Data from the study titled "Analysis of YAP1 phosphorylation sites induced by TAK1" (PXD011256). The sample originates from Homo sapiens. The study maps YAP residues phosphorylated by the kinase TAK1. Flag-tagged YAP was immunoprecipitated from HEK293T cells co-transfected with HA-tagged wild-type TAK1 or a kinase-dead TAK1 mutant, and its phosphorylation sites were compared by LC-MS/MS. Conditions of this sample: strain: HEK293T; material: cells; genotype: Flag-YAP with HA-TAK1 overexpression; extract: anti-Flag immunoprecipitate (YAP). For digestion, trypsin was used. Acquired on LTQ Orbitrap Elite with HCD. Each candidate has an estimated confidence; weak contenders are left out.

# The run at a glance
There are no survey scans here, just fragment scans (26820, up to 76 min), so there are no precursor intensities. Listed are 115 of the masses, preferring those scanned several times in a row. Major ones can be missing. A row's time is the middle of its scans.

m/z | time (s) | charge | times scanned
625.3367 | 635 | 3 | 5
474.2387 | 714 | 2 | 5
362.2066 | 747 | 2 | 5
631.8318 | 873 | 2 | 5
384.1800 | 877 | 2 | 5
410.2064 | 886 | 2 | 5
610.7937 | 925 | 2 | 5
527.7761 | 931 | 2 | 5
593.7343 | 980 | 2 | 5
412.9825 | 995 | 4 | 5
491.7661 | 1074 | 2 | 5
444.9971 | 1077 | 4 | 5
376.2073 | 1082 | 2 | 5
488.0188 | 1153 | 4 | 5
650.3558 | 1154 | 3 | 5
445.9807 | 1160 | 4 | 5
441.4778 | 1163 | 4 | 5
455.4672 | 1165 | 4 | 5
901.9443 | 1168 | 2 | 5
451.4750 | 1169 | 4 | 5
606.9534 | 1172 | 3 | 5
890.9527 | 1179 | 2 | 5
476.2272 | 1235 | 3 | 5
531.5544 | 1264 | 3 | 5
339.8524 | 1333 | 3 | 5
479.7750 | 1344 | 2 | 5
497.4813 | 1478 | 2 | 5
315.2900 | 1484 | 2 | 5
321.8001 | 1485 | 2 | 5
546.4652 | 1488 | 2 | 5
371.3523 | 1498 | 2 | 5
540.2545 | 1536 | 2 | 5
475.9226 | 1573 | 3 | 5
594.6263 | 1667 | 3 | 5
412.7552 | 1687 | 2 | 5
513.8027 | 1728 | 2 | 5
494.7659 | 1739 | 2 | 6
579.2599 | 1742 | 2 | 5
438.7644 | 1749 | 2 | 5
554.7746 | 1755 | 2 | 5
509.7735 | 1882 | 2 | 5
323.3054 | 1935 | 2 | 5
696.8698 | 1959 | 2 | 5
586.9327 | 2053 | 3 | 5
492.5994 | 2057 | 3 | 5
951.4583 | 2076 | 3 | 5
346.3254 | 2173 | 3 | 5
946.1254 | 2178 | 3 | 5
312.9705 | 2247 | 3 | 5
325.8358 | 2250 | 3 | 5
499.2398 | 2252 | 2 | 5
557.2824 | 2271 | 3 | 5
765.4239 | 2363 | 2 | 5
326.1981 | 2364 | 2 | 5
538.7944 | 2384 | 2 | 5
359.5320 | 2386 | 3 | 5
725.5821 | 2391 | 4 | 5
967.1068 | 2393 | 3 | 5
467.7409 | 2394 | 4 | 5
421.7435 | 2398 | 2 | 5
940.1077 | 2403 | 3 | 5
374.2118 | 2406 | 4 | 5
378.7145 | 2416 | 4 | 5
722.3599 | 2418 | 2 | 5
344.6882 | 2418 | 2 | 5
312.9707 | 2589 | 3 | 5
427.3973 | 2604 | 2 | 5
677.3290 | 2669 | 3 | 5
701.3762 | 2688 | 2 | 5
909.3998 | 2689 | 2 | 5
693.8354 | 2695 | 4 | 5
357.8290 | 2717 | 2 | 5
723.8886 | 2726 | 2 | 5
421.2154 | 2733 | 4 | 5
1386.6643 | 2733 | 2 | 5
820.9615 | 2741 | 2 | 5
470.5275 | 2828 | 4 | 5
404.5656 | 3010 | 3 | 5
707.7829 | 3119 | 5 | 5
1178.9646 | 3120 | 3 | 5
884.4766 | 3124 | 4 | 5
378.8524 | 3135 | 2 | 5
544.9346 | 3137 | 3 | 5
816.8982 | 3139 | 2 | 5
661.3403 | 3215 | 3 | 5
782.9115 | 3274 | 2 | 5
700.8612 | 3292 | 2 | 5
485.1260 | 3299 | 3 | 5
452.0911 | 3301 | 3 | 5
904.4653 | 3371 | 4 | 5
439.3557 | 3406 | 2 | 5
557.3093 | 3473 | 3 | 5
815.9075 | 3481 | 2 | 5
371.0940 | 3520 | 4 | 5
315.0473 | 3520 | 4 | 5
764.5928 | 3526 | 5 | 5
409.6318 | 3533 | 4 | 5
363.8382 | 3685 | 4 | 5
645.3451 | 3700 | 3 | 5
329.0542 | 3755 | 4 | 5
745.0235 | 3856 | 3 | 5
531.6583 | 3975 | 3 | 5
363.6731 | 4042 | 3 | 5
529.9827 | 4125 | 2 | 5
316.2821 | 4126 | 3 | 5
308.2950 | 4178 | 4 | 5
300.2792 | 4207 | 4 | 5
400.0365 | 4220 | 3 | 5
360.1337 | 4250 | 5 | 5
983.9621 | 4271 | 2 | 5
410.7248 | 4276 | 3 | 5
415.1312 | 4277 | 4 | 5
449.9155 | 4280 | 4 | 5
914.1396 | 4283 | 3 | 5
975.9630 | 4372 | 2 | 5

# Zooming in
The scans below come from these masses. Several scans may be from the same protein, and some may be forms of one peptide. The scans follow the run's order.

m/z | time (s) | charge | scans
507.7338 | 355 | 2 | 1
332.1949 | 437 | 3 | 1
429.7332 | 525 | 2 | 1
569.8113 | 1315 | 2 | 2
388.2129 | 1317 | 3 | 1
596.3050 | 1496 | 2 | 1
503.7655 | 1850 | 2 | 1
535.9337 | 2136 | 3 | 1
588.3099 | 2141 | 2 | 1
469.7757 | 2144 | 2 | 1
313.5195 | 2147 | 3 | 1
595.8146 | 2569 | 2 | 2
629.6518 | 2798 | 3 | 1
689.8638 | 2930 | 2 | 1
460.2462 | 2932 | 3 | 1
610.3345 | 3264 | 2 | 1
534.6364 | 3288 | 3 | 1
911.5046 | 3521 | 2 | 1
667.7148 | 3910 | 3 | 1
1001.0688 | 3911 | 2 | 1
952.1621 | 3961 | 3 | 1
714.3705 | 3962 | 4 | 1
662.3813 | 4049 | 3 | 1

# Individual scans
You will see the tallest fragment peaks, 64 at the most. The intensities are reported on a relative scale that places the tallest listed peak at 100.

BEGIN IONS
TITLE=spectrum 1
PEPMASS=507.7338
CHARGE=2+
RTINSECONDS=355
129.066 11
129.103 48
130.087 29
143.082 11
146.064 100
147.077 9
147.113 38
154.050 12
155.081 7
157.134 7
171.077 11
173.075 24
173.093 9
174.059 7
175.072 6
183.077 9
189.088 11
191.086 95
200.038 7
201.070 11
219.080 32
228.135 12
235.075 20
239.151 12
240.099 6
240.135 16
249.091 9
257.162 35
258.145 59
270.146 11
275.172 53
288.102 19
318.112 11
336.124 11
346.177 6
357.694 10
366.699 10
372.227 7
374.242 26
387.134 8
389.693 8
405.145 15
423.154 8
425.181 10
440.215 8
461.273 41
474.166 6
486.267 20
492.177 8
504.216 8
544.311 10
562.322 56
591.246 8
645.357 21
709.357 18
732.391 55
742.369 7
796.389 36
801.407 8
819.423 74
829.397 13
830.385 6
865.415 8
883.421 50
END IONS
Proposed peptide: MSSM[Oxidation]TSVQK (99%)
Source protein: ATP-dependent DNA helicase DDX31 (DDX31, Q9H8H2)
Peak labels: y1 147.113; y2 275.172; y3 374.242; y4 461.273; y5 562.322; y6 709.357; y7 796.389; y8 883.421; b2 219.080; y1-18 129.103; y1-17 130.087; y2-18 257.162; y2-17 258.145; y5-18 544.311; y6-64 645.357; y6-18^2+ 346.177; y7-64 732.391; y7-18^2+ 389.693; y8-64 819.423; y8-18 865.415; b2-18 201.070; b3-18 288.102; a2 191.086; SS-28 internal 147.077; TS-18 internal 171.077; SS internal 175.072; TS internal 189.088; VQ internal 228.135; SM[Oxidation] internal 235.075; M[Oxidation]T internal 249.091; SM[Oxidation]T-18 internal 318.112; SM[Oxidation]T internal 336.124; SSM[Oxidation]T internal 423.154

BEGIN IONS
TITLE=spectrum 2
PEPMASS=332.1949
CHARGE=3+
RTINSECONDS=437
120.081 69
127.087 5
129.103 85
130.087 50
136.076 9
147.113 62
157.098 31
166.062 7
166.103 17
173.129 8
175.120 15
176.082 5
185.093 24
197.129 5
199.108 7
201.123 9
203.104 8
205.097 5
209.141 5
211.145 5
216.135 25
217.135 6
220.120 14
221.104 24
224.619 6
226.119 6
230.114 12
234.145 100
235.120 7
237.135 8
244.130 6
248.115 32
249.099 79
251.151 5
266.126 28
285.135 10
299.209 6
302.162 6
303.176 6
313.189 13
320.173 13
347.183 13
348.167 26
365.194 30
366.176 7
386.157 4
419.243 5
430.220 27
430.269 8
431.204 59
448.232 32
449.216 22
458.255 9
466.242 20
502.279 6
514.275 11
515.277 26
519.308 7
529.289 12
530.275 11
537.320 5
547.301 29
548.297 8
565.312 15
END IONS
Proposed peptide: QHVTVVPSK (99%)
Source protein: ATP-dependent DNA helicase DDX31 (DDX31, Q9H8H2)
Peak labels: y1 147.113; y2 234.145; y3^2+ 166.103; y4 430.269; b2 266.126; b3 365.194; b4 466.242; b5 565.312; y1-18 129.103; y1-17 130.087; y2-18 216.135; y3-18 313.189; y3-18^2+ 157.098; b2-18 248.115; b2-17 249.099; b3-18 347.183; b3-17 348.167; b4-18 448.232; b4-17 449.216; b4-18^2+ 224.619; b5-18 547.301; a5 537.320; VT-28 internal 173.129; PS internal 185.093; VP internal 197.129; VT internal 201.123; HV-28 internal 209.141; HV internal 237.135

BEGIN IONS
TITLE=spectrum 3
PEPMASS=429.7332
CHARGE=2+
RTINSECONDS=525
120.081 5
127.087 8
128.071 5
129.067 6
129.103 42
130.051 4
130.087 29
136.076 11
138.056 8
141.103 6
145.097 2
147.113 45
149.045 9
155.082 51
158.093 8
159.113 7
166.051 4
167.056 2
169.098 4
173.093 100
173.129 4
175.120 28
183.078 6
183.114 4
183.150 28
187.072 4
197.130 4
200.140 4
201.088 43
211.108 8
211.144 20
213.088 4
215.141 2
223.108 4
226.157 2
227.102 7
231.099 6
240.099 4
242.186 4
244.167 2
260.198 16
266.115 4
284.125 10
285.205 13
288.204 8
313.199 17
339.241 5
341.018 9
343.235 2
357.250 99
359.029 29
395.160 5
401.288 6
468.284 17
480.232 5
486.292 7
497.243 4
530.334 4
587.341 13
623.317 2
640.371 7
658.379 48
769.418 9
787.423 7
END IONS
Proposed peptide: AEATEPLK (99%)
Source protein: Transcription initiation factor TFIID subunit 6 (TAF6, P49848)
Peak labels: y1 147.113; y2 260.198; y3 357.250; y4 486.292; y5 587.341; y6 658.379; y7 787.423; b2 201.088; y1-18 129.103; y1-17 130.087; y2-18 242.186; y3-18 339.241; y4-18 468.284; y6-18 640.371; y7-18 769.418; b2-18 183.078; a2 173.093; PL-28 internal 183.150; PL internal 211.144; TE-18 internal 213.088; EP internal 227.102; TE internal 231.099

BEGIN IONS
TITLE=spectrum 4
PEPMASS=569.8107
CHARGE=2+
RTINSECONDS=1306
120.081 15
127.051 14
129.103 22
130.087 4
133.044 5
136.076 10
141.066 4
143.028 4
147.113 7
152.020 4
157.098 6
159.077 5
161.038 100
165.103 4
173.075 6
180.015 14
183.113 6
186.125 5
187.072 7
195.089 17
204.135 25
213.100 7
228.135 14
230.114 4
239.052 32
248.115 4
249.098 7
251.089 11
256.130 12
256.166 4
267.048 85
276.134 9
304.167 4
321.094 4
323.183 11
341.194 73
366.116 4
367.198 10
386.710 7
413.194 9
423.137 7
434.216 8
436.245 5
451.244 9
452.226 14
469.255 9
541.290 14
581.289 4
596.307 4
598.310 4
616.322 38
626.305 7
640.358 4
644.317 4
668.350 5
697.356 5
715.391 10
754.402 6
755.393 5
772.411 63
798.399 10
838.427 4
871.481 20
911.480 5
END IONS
Proposed peptide: GAVLTTTQYGK (99%)
Source protein: FMR1-interacting protein NUFIP1 (NUFIP1, Q9UHK0)
Peak labels: y1 147.113; y2 204.135; y3 367.198; y5 596.307; y6 697.356; y7 798.399; y8 911.480; y10^2+ 541.290; b3 228.135; b8 772.411; y1-18 129.103; y1-17 130.087; y2-18 186.125; b8-18 754.402; b8-17 755.393; imm Y 136.076

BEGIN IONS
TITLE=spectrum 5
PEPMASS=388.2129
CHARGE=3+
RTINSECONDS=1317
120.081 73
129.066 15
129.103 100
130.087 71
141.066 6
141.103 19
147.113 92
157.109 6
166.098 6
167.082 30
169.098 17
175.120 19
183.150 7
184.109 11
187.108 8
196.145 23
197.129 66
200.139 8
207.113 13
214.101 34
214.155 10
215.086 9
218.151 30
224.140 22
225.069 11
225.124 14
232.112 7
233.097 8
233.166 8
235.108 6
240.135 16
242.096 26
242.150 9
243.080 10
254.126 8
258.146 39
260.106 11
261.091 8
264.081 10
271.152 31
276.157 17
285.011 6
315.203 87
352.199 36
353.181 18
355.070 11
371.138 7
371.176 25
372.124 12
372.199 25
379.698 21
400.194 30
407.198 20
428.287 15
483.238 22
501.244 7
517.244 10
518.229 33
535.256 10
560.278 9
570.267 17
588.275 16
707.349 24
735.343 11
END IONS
Proposed peptide: RNETSFLPAK (99%)
Source protein: ATP-dependent DNA helicase DDX31 (DDX31, Q9H8H2)
Peak labels: y1 147.113; y2 218.151; y3 315.203; y4 428.287; b2 271.152; b3 400.194; b4 501.244; b5 588.275; b6 735.343; y1-18 129.103; y1-17 130.087; y2-18 200.139; b2-17 254.126; b5-18 570.267; a3 372.199; a5 560.278; a6 707.349; imm F 120.081

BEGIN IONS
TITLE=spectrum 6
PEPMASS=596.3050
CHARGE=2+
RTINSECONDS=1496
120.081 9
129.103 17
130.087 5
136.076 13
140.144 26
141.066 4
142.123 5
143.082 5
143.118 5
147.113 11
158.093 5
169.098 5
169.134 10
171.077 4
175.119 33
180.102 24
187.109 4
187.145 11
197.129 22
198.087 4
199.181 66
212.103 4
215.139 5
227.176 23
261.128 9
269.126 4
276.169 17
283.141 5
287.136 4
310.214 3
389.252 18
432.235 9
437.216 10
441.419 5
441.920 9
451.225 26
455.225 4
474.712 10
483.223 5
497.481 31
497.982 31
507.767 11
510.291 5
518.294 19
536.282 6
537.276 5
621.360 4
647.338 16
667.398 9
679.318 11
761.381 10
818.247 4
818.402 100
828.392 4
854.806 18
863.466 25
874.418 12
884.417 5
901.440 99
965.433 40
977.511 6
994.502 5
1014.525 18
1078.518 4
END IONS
Proposed peptide: ILM[Oxidation]GNEELTR (99%)
Source protein: THO complex subunit 1 (THOC1, Q96FV9)
Peak labels: y1 175.119; y2 276.169; y3 389.252; y4 518.294; y5 647.338; y6 761.381; y7 818.402; y8 965.433; y8^2+ 483.223; y9 1078.518; b2 227.176; y1-17 158.093; y8-64 901.440; y8-64^2+ 451.225; y8-17^2+ 474.712; y9-64 1014.525; b3-64 310.214; a2 199.181

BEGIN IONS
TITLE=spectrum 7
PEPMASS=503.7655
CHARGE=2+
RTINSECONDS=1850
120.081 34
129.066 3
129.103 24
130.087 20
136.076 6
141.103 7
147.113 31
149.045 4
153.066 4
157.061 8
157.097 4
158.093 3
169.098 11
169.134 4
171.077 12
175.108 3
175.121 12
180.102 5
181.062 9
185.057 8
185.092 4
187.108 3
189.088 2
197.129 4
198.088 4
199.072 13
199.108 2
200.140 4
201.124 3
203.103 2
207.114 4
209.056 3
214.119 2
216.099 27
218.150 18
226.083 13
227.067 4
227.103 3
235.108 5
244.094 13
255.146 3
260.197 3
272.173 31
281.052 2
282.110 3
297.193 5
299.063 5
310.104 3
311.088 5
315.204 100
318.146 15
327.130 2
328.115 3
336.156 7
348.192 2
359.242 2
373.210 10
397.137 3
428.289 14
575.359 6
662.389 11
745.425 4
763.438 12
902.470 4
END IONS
Relative to scan 5, this peptide measures about 156.10 Da lighter. Recurring here: scan 5's y1, y2, y3 and y4. Shifted by that mass: scan 5's b3 to 244.094 (b2 here).
Proposed peptide: NETSFLPAK (99%)
Source protein: ATP-dependent DNA helicase DDX31 (DDX31, Q9H8H2)
Peak labels: y1 147.113; y2 218.150; y3 315.204; y4 428.289; y5 575.359; y6 662.389; y7 763.438; b2 244.094; y1-18 129.103; y1-17 130.087; y2-18 200.140; y2-17 201.124; y3-18 297.193; y7-18 745.425; b2-18 226.083; b2-17 227.067; b3-18 327.130; b3-17 328.115; a2 216.099; PA-28 internal 141.103; PA internal 169.098; TS-18 internal 171.077; TS internal 189.088; SF-28 internal 207.114; SF internal 235.108; TSF-18 internal 318.146; TSF internal 336.156; SFL internal 348.192; imm F 120.081

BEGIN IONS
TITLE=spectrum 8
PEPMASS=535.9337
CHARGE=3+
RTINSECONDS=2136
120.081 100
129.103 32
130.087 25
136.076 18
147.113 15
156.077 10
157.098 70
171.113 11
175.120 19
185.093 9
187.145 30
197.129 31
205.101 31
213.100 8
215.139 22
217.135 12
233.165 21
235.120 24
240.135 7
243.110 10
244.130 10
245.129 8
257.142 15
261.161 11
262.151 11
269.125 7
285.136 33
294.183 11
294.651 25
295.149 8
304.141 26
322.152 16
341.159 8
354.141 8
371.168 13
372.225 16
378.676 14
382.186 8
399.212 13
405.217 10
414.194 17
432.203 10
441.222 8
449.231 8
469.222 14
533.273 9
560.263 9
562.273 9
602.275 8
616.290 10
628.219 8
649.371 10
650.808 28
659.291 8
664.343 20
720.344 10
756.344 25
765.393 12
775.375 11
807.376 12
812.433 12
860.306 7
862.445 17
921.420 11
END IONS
Proposed peptide: SPHFFQPTNQQFK (99%)
Source protein: THO complex subunit 1 (THOC1, Q96FV9)
Peak labels: y1 147.113; y2 294.183; y5 664.343; y6 765.393; y7 862.445; b2 185.093; b3 322.152; b4 469.222; b5 616.290; y1-18 129.103; y1-17 130.087; y3-17 405.217; y4-17 533.273; b3-18 304.141; a2 157.098; NQQ internal 371.168; PHF internal 382.186; HFF internal 432.203; HFFQ internal 560.263; imm F 120.081

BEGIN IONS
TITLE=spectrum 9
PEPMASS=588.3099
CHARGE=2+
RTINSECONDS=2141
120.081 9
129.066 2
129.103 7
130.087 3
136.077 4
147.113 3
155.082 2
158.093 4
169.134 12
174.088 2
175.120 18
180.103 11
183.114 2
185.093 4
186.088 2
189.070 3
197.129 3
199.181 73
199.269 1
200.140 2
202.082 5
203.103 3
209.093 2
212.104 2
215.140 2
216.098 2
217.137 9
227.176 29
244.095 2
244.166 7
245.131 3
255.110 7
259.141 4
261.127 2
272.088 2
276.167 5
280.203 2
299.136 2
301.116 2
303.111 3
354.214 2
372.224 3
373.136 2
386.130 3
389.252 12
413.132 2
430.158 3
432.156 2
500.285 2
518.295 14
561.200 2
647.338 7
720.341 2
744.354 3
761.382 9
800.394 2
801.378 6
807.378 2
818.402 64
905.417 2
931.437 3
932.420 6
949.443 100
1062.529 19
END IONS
Against scan 6, the neutral mass is about 15.99 Da lighter. Recurring here: scan 6's b2, y1, y2, y3, y4, y5, y6 and y7. Shifted by that mass: scan 6's y8 to 949.443, y9 to 1062.529.
Proposed peptide: ILMGNEELTR (99%)
Source protein: THO complex subunit 1 (THOC1, Q96FV9)
Peak labels: y1 175.120; y2 276.167; y3 389.252; y4 518.295; y5 647.338; y6 761.382; y7 818.402; y8 949.443; y9 1062.529; b2 227.176; y1-17 158.093; y2-17 259.141; y3-17 372.224; y4-18 500.285; y6-17 744.354; y7-18 800.394; y7-17 801.378; y8-18 931.437; y8-17 932.420; a2 199.181; MG internal 189.070; LT-18 internal 197.129; LT internal 215.140; NE-28 internal 216.098; LM-28 internal 217.137; NE internal 244.095; LM internal 245.131; GNE internal 301.116; MGN internal 303.111; NEE internal 373.136; GNEE internal 430.158; MGNE internal 432.156

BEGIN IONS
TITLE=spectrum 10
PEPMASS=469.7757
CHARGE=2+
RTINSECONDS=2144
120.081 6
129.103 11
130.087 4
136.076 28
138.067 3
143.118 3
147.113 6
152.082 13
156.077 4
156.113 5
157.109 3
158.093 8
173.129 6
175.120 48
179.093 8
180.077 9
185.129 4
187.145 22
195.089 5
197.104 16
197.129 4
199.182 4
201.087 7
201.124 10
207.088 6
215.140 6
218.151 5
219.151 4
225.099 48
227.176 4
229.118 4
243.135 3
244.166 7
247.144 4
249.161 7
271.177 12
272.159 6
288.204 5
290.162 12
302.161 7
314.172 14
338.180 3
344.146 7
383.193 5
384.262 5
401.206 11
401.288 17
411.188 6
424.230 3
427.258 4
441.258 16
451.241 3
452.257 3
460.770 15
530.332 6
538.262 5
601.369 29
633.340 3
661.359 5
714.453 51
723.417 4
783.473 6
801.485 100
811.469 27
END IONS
Proposed peptide: HSLAEILR (99%)
Source protein: ATP-dependent DNA helicase DDX31 (DDX31, Q9H8H2)
Peak labels: y1 175.120; y2 288.204; y3 401.288; y4 530.332; y5 601.369; y6 714.453; y7 801.485; b2 225.099; b3 338.180; b5 538.262; y1-18 157.109; y1-17 158.093; y2-17 271.177; y3-17 384.262; y7-18 783.473; b2-18 207.088; b6-18 633.340; a2 197.104; p-18^2+ 460.770; SL-28 internal 173.129; LA internal 185.129; IL-28 internal 199.182; AE internal 201.087; SL internal 201.124; EI-28 internal 215.140; IL internal 227.176; EI internal 243.135; SLA internal 272.159; LAE internal 314.172; SLAE internal 401.206; LAEI internal 427.258

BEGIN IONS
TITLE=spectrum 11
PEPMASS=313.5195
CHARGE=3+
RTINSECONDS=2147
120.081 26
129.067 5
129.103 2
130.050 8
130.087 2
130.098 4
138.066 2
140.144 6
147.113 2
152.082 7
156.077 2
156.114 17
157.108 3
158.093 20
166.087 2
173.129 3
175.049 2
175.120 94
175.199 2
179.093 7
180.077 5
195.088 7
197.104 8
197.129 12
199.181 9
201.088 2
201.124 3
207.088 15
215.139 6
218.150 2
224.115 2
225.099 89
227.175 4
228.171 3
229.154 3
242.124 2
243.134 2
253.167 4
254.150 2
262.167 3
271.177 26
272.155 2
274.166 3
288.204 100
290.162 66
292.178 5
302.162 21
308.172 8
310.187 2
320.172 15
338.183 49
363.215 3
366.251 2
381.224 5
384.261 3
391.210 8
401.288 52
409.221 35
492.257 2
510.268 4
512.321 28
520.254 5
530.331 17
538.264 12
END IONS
Same neutral mass as scan 10, at another charge and at about the same time. The peaks in common include that scan's b2, b3, b5, y1, y2, y3 and y4.
Proposed peptide: HSLAEILR (99%)
Source protein: ATP-dependent DNA helicase DDX31 (DDX31, Q9H8H2)
Peak labels: y1 175.120; y2 288.204; y3 401.288; y4 530.331; b2 225.099; b3 338.183; b4 409.221; b5 538.264; y1-18 157.108; y1-17 158.093; y2-17 271.177; y3-17 384.261; y4-18 512.321; b2-18 207.088; b3-18 320.172; b4-18 391.210; b5-18 520.254; a2 197.104; a3 310.187; a4 381.224; a5 510.268; SL-28 internal 173.129; IL-28 internal 199.181; AE internal 201.088; SL internal 201.124; EI-28 internal 215.139; IL internal 227.175; EI internal 243.134

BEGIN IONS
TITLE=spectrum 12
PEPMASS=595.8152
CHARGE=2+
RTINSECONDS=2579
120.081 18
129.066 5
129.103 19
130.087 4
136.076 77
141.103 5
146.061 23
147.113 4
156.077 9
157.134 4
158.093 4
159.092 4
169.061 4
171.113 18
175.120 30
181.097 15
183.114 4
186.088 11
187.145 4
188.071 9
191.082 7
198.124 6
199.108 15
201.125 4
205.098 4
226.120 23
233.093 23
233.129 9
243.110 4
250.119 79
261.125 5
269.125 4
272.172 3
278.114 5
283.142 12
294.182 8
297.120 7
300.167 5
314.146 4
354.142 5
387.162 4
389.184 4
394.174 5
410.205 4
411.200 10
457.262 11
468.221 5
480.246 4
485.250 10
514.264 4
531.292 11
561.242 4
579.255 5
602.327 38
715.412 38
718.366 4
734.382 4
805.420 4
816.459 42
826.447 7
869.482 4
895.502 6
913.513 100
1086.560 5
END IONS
Proposed peptide: NYPTLANIER (99%)
Source protein: FMR1-interacting protein NUFIP1 (NUFIP1, Q9UHK0)
Peak labels: y1 175.120; y4 531.292; y5 602.327; y6 715.412; y7 816.459; y8 913.513; y8^2+ 457.262; b2 278.114; y1-17 158.093; y4-17 514.264; y8-18 895.502; a2 250.119; PT-28 internal 171.113; PT-18 internal 181.097; AN internal 186.088; PT internal 199.108; YP-28 internal 233.129; YP internal 261.125; imm Y 136.076

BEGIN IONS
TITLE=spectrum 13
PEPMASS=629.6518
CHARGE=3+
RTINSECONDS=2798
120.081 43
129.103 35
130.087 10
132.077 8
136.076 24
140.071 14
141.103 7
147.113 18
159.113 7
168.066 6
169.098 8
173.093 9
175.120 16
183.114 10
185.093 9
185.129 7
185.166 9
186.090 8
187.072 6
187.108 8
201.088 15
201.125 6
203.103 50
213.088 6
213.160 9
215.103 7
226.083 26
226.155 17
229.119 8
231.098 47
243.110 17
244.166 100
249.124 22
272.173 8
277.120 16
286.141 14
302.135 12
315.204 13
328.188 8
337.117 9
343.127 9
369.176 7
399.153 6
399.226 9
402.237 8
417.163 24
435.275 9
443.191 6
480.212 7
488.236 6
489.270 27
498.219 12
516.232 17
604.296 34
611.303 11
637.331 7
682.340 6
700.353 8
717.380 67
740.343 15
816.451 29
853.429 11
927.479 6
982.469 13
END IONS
Proposed peptide: TEADVLAENQVLDSSAPK (99%)
Source protein: FMR1-interacting protein NUFIP1 (NUFIP1, Q9UHK0)
Peak labels: y1 147.113; y2 244.166; y3 315.204; y4 402.237; y5 489.270; y6 604.296; y7 717.380; y8 816.451; b2 231.098; b3 302.135; b4 417.163; b5 516.232; b7 700.353; y1-18 129.103; y1-17 130.087; y2-18 226.155; y9-17 927.479; b2-18 213.088; b4-18 399.153; b5-18 498.219; b6-18 611.303; b7-18 682.340; a2 203.103; a5 488.236; AP-28 internal 141.103; AP internal 169.098; EA-28 internal 173.093; LA internal 185.129; VL-28 internal 185.166; AD internal 187.072; DV-28 internal 187.108; EA internal 201.088; LD-28 internal 201.125; VL internal 213.160; DV internal 215.103; LD internal 229.119; NQ internal 243.110; ADV internal 286.141; DVL internal 328.188; ADVL internal 399.226; AENQ internal 443.191

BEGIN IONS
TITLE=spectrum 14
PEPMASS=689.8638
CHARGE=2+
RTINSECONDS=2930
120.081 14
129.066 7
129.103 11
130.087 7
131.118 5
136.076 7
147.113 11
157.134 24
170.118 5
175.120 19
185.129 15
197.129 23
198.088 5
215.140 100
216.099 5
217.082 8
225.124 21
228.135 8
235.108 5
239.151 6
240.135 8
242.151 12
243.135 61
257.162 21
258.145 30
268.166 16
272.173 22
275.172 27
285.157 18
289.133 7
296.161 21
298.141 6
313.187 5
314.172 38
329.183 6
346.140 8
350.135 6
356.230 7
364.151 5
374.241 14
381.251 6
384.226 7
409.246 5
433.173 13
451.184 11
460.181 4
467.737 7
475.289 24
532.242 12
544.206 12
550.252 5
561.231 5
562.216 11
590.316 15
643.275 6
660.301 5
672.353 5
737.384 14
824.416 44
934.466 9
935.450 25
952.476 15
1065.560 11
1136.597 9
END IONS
Proposed peptide: ELALQSFDTVQK (99%)
Source protein: ATP-dependent DNA helicase DDX31 (DDX31, Q9H8H2)
Peak labels: y1 147.113; y2 275.172; y3 374.241; y4 475.289; y5 590.316; y6 737.384; y7 824.416; y8 952.476; y9 1065.560; y10 1136.597; b2 243.135; b3 314.172; y1-18 129.103; y1-17 130.087; y2-18 257.162; y2-17 258.145; y3-18 356.230; y8-18 934.466; y8-17 935.450; y8-18^2+ 467.737; b2-18 225.124; b3-18 296.161; b4-18 409.246; a2 215.140; LA-28 internal 157.134; LA internal 185.129; QS-18 internal 198.088; QS internal 216.099; DT internal 217.082; VQ internal 228.135; SF internal 235.108; LQ internal 242.151; ALQ internal 313.187; LQS internal 329.183; FDT-18 internal 346.140; SFD internal 350.135; FDT internal 364.151; SFDT internal 451.184; imm F 120.081

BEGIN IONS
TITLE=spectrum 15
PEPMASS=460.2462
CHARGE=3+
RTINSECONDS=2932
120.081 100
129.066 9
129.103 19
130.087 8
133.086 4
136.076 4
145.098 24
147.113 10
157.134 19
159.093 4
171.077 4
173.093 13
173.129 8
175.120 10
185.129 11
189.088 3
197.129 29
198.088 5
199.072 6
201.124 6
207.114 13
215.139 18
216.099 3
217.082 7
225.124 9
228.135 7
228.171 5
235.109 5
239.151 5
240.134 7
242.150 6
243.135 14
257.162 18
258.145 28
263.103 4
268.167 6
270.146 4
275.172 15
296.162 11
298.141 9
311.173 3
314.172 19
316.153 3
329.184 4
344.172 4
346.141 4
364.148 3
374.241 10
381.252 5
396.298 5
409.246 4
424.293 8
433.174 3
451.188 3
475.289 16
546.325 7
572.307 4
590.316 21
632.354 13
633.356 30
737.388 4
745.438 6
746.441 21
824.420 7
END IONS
Same neutral mass as scan 14, at another charge and at about the same time. The peaks in common include that scan's b3, y1, y2, y3, y4, y5, y6 and y7.
Proposed peptide: ELALQSFDTVQK (99%)
Source protein: ATP-dependent DNA helicase DDX31 (DDX31, Q9H8H2)
Peak labels: y1 147.113; y2 275.172; y3 374.241; y4 475.289; y5 590.316; y6 737.388; y7 824.420; b2 243.135; b3 314.172; y1-18 129.103; y1-17 130.087; y2-18 257.162; y2-17 258.145; y5-18 572.307; b2-18 225.124; b3-18 296.162; b4-18 409.246; a2 215.139; LA-28 internal 157.134; TV-28 internal 173.129; LA internal 185.129; DT-28 internal 189.088; QS-18 internal 198.088; DT-18 internal 199.072; TV internal 201.124; SF-28 internal 207.114; QS internal 216.099; DT internal 217.082; VQ internal 228.135; SF internal 235.109; LQ internal 242.150; FD internal 263.103; DTV-18 internal 298.141; LQS-18 internal 311.173; DTV internal 316.153; LQS internal 329.184; imm F 120.081

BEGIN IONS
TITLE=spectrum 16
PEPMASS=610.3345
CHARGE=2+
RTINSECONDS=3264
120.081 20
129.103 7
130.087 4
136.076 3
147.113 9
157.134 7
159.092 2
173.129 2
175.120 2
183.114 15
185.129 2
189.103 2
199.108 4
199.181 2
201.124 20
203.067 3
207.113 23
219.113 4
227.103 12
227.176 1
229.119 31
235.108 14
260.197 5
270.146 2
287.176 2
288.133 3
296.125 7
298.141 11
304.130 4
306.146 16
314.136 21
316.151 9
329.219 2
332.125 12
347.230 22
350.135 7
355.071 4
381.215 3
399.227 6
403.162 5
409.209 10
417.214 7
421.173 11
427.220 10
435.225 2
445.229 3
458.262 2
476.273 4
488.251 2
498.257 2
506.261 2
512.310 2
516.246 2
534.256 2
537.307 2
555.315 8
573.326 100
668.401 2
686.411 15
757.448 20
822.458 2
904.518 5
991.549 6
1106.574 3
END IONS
Proposed peptide: LDSFAIPESLK (99%)
Source protein: ATP-dependent DNA helicase DDX31 (DDX31, Q9H8H2)
Peak labels: y1 147.113; y2 260.197; y3 347.230; y4 476.273; y5 573.326; y6 686.411; y7 757.448; y8 904.518; y9 991.549; y10 1106.574; b2 229.119; b3 316.151; b5 534.256; y1-18 129.103; y1-17 130.087; y3-18 329.219; y4-18 458.262; y5-18 555.315; y6-18 668.401; b3-18 298.141; b5-18 516.246; a2 201.124; a5 506.261; AI-28 internal 157.134; AI internal 185.129; PE-28 internal 199.108; DS internal 203.067; SF-28 internal 207.113; FA internal 219.113; PE internal 227.103; SF internal 235.108; SFA-18 internal 288.133; PES-18 internal 296.125; SFA internal 306.146; PES internal 314.136; DSF-18 internal 332.125; DSF internal 350.135; DSFA internal 421.173; IPES internal 427.220; imm F 120.081

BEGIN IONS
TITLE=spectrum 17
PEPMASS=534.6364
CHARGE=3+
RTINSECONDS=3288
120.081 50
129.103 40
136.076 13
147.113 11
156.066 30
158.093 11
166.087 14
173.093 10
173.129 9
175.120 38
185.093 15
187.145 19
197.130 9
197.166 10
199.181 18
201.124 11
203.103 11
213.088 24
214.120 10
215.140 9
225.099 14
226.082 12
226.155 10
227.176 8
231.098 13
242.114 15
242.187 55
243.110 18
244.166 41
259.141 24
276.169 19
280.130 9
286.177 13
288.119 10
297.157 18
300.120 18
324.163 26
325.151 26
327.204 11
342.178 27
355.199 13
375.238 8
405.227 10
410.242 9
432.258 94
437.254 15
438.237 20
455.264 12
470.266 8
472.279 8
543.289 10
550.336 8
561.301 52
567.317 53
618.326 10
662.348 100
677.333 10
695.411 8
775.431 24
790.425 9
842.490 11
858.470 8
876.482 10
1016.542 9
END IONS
Proposed peptide: QNVLLSATLTEGVTR (99%)
Source protein: ATP-dependent DNA helicase DDX31 (DDX31, Q9H8H2)
Peak labels: y1 175.120; y2 276.169; y3 375.238; y4 432.258; y5 561.301; y6 662.348; y7 775.431; y8 876.482; b2 243.110; b3 342.178; b4 455.264; y1-17 158.093; y2-17 259.141; y5-18 543.289; y8-18 858.470; y10-18 1016.542; b2-18 225.099; b2-17 226.082; b3-17 325.151; b4-18 437.254; b4-17 438.237; b5-18 550.336; AT internal 173.093; LS-28 internal 173.129; TL-28 internal 187.145; TL-18 internal 197.130; LL-28 internal 199.181; LS internal 201.124; TE-28 internal 203.103; TE-18 internal 213.088; NV internal 214.120; TL internal 215.140; LL internal 227.176; TE internal 231.098; ATL internal 286.177; TEG internal 288.119; NVL internal 327.204

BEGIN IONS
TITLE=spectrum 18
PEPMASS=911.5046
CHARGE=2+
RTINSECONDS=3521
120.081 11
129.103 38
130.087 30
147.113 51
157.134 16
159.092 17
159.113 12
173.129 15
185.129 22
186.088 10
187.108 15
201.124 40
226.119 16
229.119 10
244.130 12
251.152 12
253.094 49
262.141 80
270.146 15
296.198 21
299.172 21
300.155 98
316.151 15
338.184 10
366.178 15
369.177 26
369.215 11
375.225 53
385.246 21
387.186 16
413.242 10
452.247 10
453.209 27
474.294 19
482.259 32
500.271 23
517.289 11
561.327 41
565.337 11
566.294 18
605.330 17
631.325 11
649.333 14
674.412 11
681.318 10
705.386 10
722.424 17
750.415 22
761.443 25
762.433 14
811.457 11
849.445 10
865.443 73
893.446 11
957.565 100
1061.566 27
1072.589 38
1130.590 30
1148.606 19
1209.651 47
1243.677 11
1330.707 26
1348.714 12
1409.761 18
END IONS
Proposed peptide: LADISLHDPVSISVLDK (99%)
Source protein: ATP-dependent DNA helicase DDX31 (DDX31, Q9H8H2)
Peak labels: y1 147.113; y2 262.141; y3 375.225; y4 474.294; y5 561.327; y6 674.412; y7 761.443; y9 957.565; y10 1072.589; y11 1209.651; y11^2+ 605.330; y13 1409.761; y13^2+ 705.386; b2 185.129; b3 300.155; b4 413.242; b5 500.271; b7 750.415; b8 865.443; b10 1061.566; b11 1148.606; b13 1348.714; y1-18 129.103; y1-17 130.087; y2-18 244.130; b5-18 482.259; b11-18 1130.590; b12-18 1243.677; b13-18 1330.707; a2 157.134; a4 385.246; a7 722.424; VS-28 internal 159.113; IS-28 internal 173.129; VS internal 187.108; IS internal 201.124; DI internal 229.119; LH internal 251.152; HD internal 253.094; DIS internal 316.151; SLH internal 338.184; LHD internal 366.178; ADIS internal 387.186; SLHD internal 453.209

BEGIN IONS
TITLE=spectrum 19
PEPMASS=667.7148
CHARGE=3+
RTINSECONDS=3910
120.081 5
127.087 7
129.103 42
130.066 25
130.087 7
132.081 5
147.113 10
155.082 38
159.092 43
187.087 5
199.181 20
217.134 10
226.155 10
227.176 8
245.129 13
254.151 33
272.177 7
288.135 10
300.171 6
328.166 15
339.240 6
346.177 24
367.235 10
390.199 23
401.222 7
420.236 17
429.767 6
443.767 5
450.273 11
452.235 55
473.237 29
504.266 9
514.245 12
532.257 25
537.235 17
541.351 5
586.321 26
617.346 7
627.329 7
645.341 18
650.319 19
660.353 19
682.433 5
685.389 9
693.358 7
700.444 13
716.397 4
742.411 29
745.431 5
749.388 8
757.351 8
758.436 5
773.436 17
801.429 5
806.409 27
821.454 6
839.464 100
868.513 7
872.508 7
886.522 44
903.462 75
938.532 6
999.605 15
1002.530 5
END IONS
Proposed peptide: LLKPFTWIVPGVLM[Oxidation]GGEK (99%)
Source protein: ATP-dependent DNA helicase DDX31 (DDX31, Q9H8H2)
Peak labels: y1 147.113; y4 390.199; y5 537.235; y6 650.319; y7 749.388; y8 806.409; y9 903.462; y9^2+ 452.235; y10 1002.530; b2 227.176; b6 700.444; b7 886.522; b7^2+ 443.767; b8 999.605; y1-18 129.103; y1-17 130.087; y4-17^2+ 187.087; y5-64 473.237; y6-64 586.321; y7-64 685.389; y8-64 742.411; y9-64 839.464; y9-64^2+ 420.236; y10-64 938.532; y13-17^2+ 693.358; b6-18 682.433; b7-18 868.513; a2 199.181; PG-28 internal 127.087; PG internal 155.082; PF-28 internal 217.134; KP internal 226.155; PF internal 245.129; VPG internal 254.151; WI-28 internal 272.177; TW internal 288.135; WI internal 300.171; PFT-18 internal 328.166; LKP internal 339.240; PFT internal 346.177; IVPG internal 367.235; TWI internal 401.222; PFTW internal 532.257; PFTWI internal 645.341; imm F 120.081; imm W 159.092

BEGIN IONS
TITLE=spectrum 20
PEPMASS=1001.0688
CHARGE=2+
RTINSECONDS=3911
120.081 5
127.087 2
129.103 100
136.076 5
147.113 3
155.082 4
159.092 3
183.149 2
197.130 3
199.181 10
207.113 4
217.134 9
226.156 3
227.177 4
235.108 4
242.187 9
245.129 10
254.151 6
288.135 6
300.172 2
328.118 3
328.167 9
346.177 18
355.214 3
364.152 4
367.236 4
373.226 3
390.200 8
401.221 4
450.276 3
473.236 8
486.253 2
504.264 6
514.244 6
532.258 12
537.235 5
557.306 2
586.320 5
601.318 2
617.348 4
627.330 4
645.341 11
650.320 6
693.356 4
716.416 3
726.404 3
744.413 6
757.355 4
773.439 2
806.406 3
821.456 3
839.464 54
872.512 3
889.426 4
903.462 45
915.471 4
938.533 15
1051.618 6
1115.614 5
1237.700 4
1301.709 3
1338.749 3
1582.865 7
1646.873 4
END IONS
Same neutral mass as scan 19, in a different charge state and at about the same time. Recurring here: that scan's b2, y1, y4, y5, y6, y8 and y9.
Proposed peptide: LLKPFTWIVPGVLM[Oxidation]GGEK (99%)
Source protein: ATP-dependent DNA helicase DDX31 (DDX31, Q9H8H2)
Peak labels: y1 147.113; y4 390.200; y5 537.235; y6 650.320; y8 806.406; y9 903.462; y11 1115.614; y12 1301.709; y15 1646.873; b2 227.177; y1-18 129.103; y5-64 473.236; y6-64 586.320; y9-64 839.464; y10-64 938.533; y11-64 1051.618; y12-64 1237.700; y13-64 1338.749; y13-17^2+ 693.356; y15-64 1582.865; a2 199.181; VPG internal 254.151; PFT-18 internal 328.167; PFT internal 346.177; IVPG internal 367.236; KPF internal 373.226; TWI internal 401.221; PFTW internal 532.258; PFTWI internal 645.341; PFTWIV internal 744.413; imm F 120.081; imm W 159.092

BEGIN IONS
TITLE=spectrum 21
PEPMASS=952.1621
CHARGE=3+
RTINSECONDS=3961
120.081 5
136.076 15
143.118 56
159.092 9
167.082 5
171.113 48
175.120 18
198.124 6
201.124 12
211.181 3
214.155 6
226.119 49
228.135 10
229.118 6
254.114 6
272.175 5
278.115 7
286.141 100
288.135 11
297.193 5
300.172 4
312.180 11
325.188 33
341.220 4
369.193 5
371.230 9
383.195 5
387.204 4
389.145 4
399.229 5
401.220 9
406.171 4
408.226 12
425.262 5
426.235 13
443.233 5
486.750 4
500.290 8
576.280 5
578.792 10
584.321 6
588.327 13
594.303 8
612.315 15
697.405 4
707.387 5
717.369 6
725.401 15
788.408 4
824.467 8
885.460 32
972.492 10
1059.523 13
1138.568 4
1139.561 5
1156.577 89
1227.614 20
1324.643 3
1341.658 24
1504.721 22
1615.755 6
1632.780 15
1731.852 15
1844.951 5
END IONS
Proposed peptide: GLDLPQVTWIVQYNAPSSPAEYIHR (99%)
Source protein: ATP-dependent DNA helicase DDX31 (DDX31, Q9H8H2)
Peak labels: y1 175.120; y2 312.180; y3 425.262; y4 588.327; y5 717.369; y6 788.408; y7 885.460; y7^2+ 443.233; y8 972.492; y8^2+ 486.750; y9 1059.523; y10 1156.577; y10^2+ 578.792; y11 1227.614; y12 1341.658; y13 1504.721; y14 1632.780; y15 1731.852; b2 171.113; b3 286.141; b4 399.229; y10-18 1138.568; y10-17 1139.561; y12-17 1324.643; y14-17 1615.755; a2 143.118; a4 371.230; PQ-28 internal 198.124; VT internal 201.124; PQ internal 226.119; QV internal 228.135; LD internal 229.118; WI-28 internal 272.175; YN internal 278.115; TW internal 288.135; WI internal 300.172; PQV internal 325.188; IVQ internal 341.220; VTW-18 internal 369.193; VTW internal 387.204; TWI internal 401.220; QYN internal 406.171; PQVT internal 426.235; VTWI internal 500.290; PQVTW internal 612.315; PQVTWI internal 725.401; imm Y 136.076; imm W 159.092

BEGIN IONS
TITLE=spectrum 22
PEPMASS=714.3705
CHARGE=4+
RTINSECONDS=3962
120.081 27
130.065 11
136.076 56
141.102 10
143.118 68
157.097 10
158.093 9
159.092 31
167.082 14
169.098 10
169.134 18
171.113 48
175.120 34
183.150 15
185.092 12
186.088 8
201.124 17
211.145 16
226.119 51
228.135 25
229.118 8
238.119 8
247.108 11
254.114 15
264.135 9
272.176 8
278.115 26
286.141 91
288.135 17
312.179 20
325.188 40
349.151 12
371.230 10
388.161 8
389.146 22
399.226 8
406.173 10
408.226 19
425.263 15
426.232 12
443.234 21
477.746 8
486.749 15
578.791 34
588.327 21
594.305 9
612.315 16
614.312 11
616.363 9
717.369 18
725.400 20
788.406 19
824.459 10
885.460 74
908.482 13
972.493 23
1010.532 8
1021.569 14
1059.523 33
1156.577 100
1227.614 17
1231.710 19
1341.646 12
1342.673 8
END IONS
Same neutral mass as scan 21, in a different charge state and at about the same time. Shared peaks include scan 21's y7^2+, y8, y8^2+, y9, y10, y10^2+, y11 and y12.
Proposed peptide: GLDLPQVTWIVQYNAPSSPAEYIHR (99%)
Source protein: ATP-dependent DNA helicase DDX31 (DDX31, Q9H8H2)
Peak labels: y1 175.120; y2 312.179; y3 425.263; y4 588.327; y5 717.369; y6 788.406; y7 885.460; y7^2+ 443.234; y8 972.493; y8^2+ 486.749; y9 1059.523; y10 1156.577; y10^2+ 578.791; y11 1227.614; y11^2+ 614.312; y12 1341.646; y23^2+ 1342.673; b2 171.113; b3 286.141; b4 399.226; b8 824.459; b9 1010.532; y1-17 158.093; y8-18^2+ 477.746; a2 143.118; a4 371.230; AP-28 internal 141.102; PS-28 internal 157.097; PS-18 internal 167.082; AP internal 169.098; LP-28 internal 183.150; PS internal 185.092; NA internal 186.088; VT internal 201.124; LP internal 211.145; PQ internal 226.119; QV internal 228.135; LD internal 229.118; YN internal 278.115; TW internal 288.135; PQV internal 325.188; YNA internal 349.151; QYN internal 406.173; PQVTW internal 612.315; PQVTWI internal 725.400; imm Y 136.076; imm W 159.092

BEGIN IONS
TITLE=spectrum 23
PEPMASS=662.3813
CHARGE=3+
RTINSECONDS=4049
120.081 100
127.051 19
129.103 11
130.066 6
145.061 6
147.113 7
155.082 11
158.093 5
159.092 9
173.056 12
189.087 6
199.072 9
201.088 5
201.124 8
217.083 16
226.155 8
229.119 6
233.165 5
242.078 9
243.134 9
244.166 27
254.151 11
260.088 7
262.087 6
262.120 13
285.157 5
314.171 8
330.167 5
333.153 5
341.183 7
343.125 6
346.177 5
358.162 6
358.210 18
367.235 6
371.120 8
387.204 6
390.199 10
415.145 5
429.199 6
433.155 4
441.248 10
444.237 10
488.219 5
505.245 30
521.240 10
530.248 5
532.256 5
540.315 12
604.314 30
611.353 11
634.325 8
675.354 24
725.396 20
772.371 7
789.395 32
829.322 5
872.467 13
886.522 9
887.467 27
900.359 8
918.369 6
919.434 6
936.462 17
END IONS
Relative to scan 19, this peptide measures about 16.00 Da lighter. Shared peaks include that scan's b7, y1 and y4. Moved by the same mass, divided by the ion's charge: that scan's y5 to 521.240, y6 to 634.325, y9 to 887.467, y9^2+ to 444.237.
Proposed peptide: LLKPFTWIVPGVLMGGEK (90%)
Source protein: ATP-dependent DNA helicase DDX31 (DDX31, Q9H8H2)
Peak labels: y1 147.113; y4 390.199; y5 521.240; y6 634.325; y9 887.467; y9^2+ 444.237; b7 886.522; y1-18 129.103; VPG internal 254.151; PFT internal 346.177; IVPG internal 367.235; PFTW internal 532.256; imm F 120.081; imm W 159.092

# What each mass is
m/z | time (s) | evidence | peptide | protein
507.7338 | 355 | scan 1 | MSSM[Oxidation]TSVQK | DDX31
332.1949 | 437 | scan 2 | QHVTVVPSK | DDX31
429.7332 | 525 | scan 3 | AEATEPLK | TAF6
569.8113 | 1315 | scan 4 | GAVLTTTQYGK | NUFIP1
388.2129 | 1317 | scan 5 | RNETSFLPAK | DDX31
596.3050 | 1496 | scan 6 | ILM[Oxidation]GNEELTR | THOC1
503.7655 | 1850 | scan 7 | NETSFLPAK | DDX31
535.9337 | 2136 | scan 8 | SPHFFQPTNQQFK | THOC1
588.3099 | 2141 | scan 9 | ILMGNEELTR | THOC1
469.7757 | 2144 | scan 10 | HSLAEILR | DDX31
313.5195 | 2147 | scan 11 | HSLAEILR | DDX31
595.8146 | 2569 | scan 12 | NYPTLANIER | NUFIP1
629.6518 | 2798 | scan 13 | TEADVLAENQVLDSSAPK | NUFIP1
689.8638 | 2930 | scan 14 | ELALQSFDTVQK | DDX31
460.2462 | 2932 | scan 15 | ELALQSFDTVQK | DDX31
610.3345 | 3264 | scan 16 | LDSFAIPESLK | DDX31
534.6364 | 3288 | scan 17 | QNVLLSATLTEGVTR | DDX31
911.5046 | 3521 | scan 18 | LADISLHDPVSISVLDK | DDX31
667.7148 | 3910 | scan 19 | LLKPFTWIVPGVLM[Oxidation]GGEK | DDX31
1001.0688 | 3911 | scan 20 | LLKPFTWIVPGVLM[Oxidation]GGEK | DDX31
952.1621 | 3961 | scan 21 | GLDLPQVTWIVQYNAPSSPAEYIHR | DDX31
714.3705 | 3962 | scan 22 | GLDLPQVTWIVQYNAPSSPAEYIHR | DDX31
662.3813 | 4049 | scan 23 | LLKPFTWIVPGVLMGGEK | DDX31

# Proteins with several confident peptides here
- Scans 1, 2, 5, 7, 10, 11, 14, 15, 16, 17, 18, 19, 20, 21, 22 and 23: 11 peptides of ATP-dependent DNA helicase DDX31 (DDX31, Q9H8H2). These scans cover residues 151-160, 251-259, 316-345, 417-448, 472-491, 591-615 and 781-788 of its 851 residues.
- Scans 4, 12 and 13: 3 peptides of FMR1-interacting protein NUFIP1 (NUFIP1, Q9UHK0). These scans cover residues 246-255, 267-277 and 385-402 of its 495 residues.
- Scans 6, 8 and 9: 2 peptides of THO complex subunit 1 (THOC1, Q96FV9). These scans cover residues 431-440 and 504-516 of its 657 residues.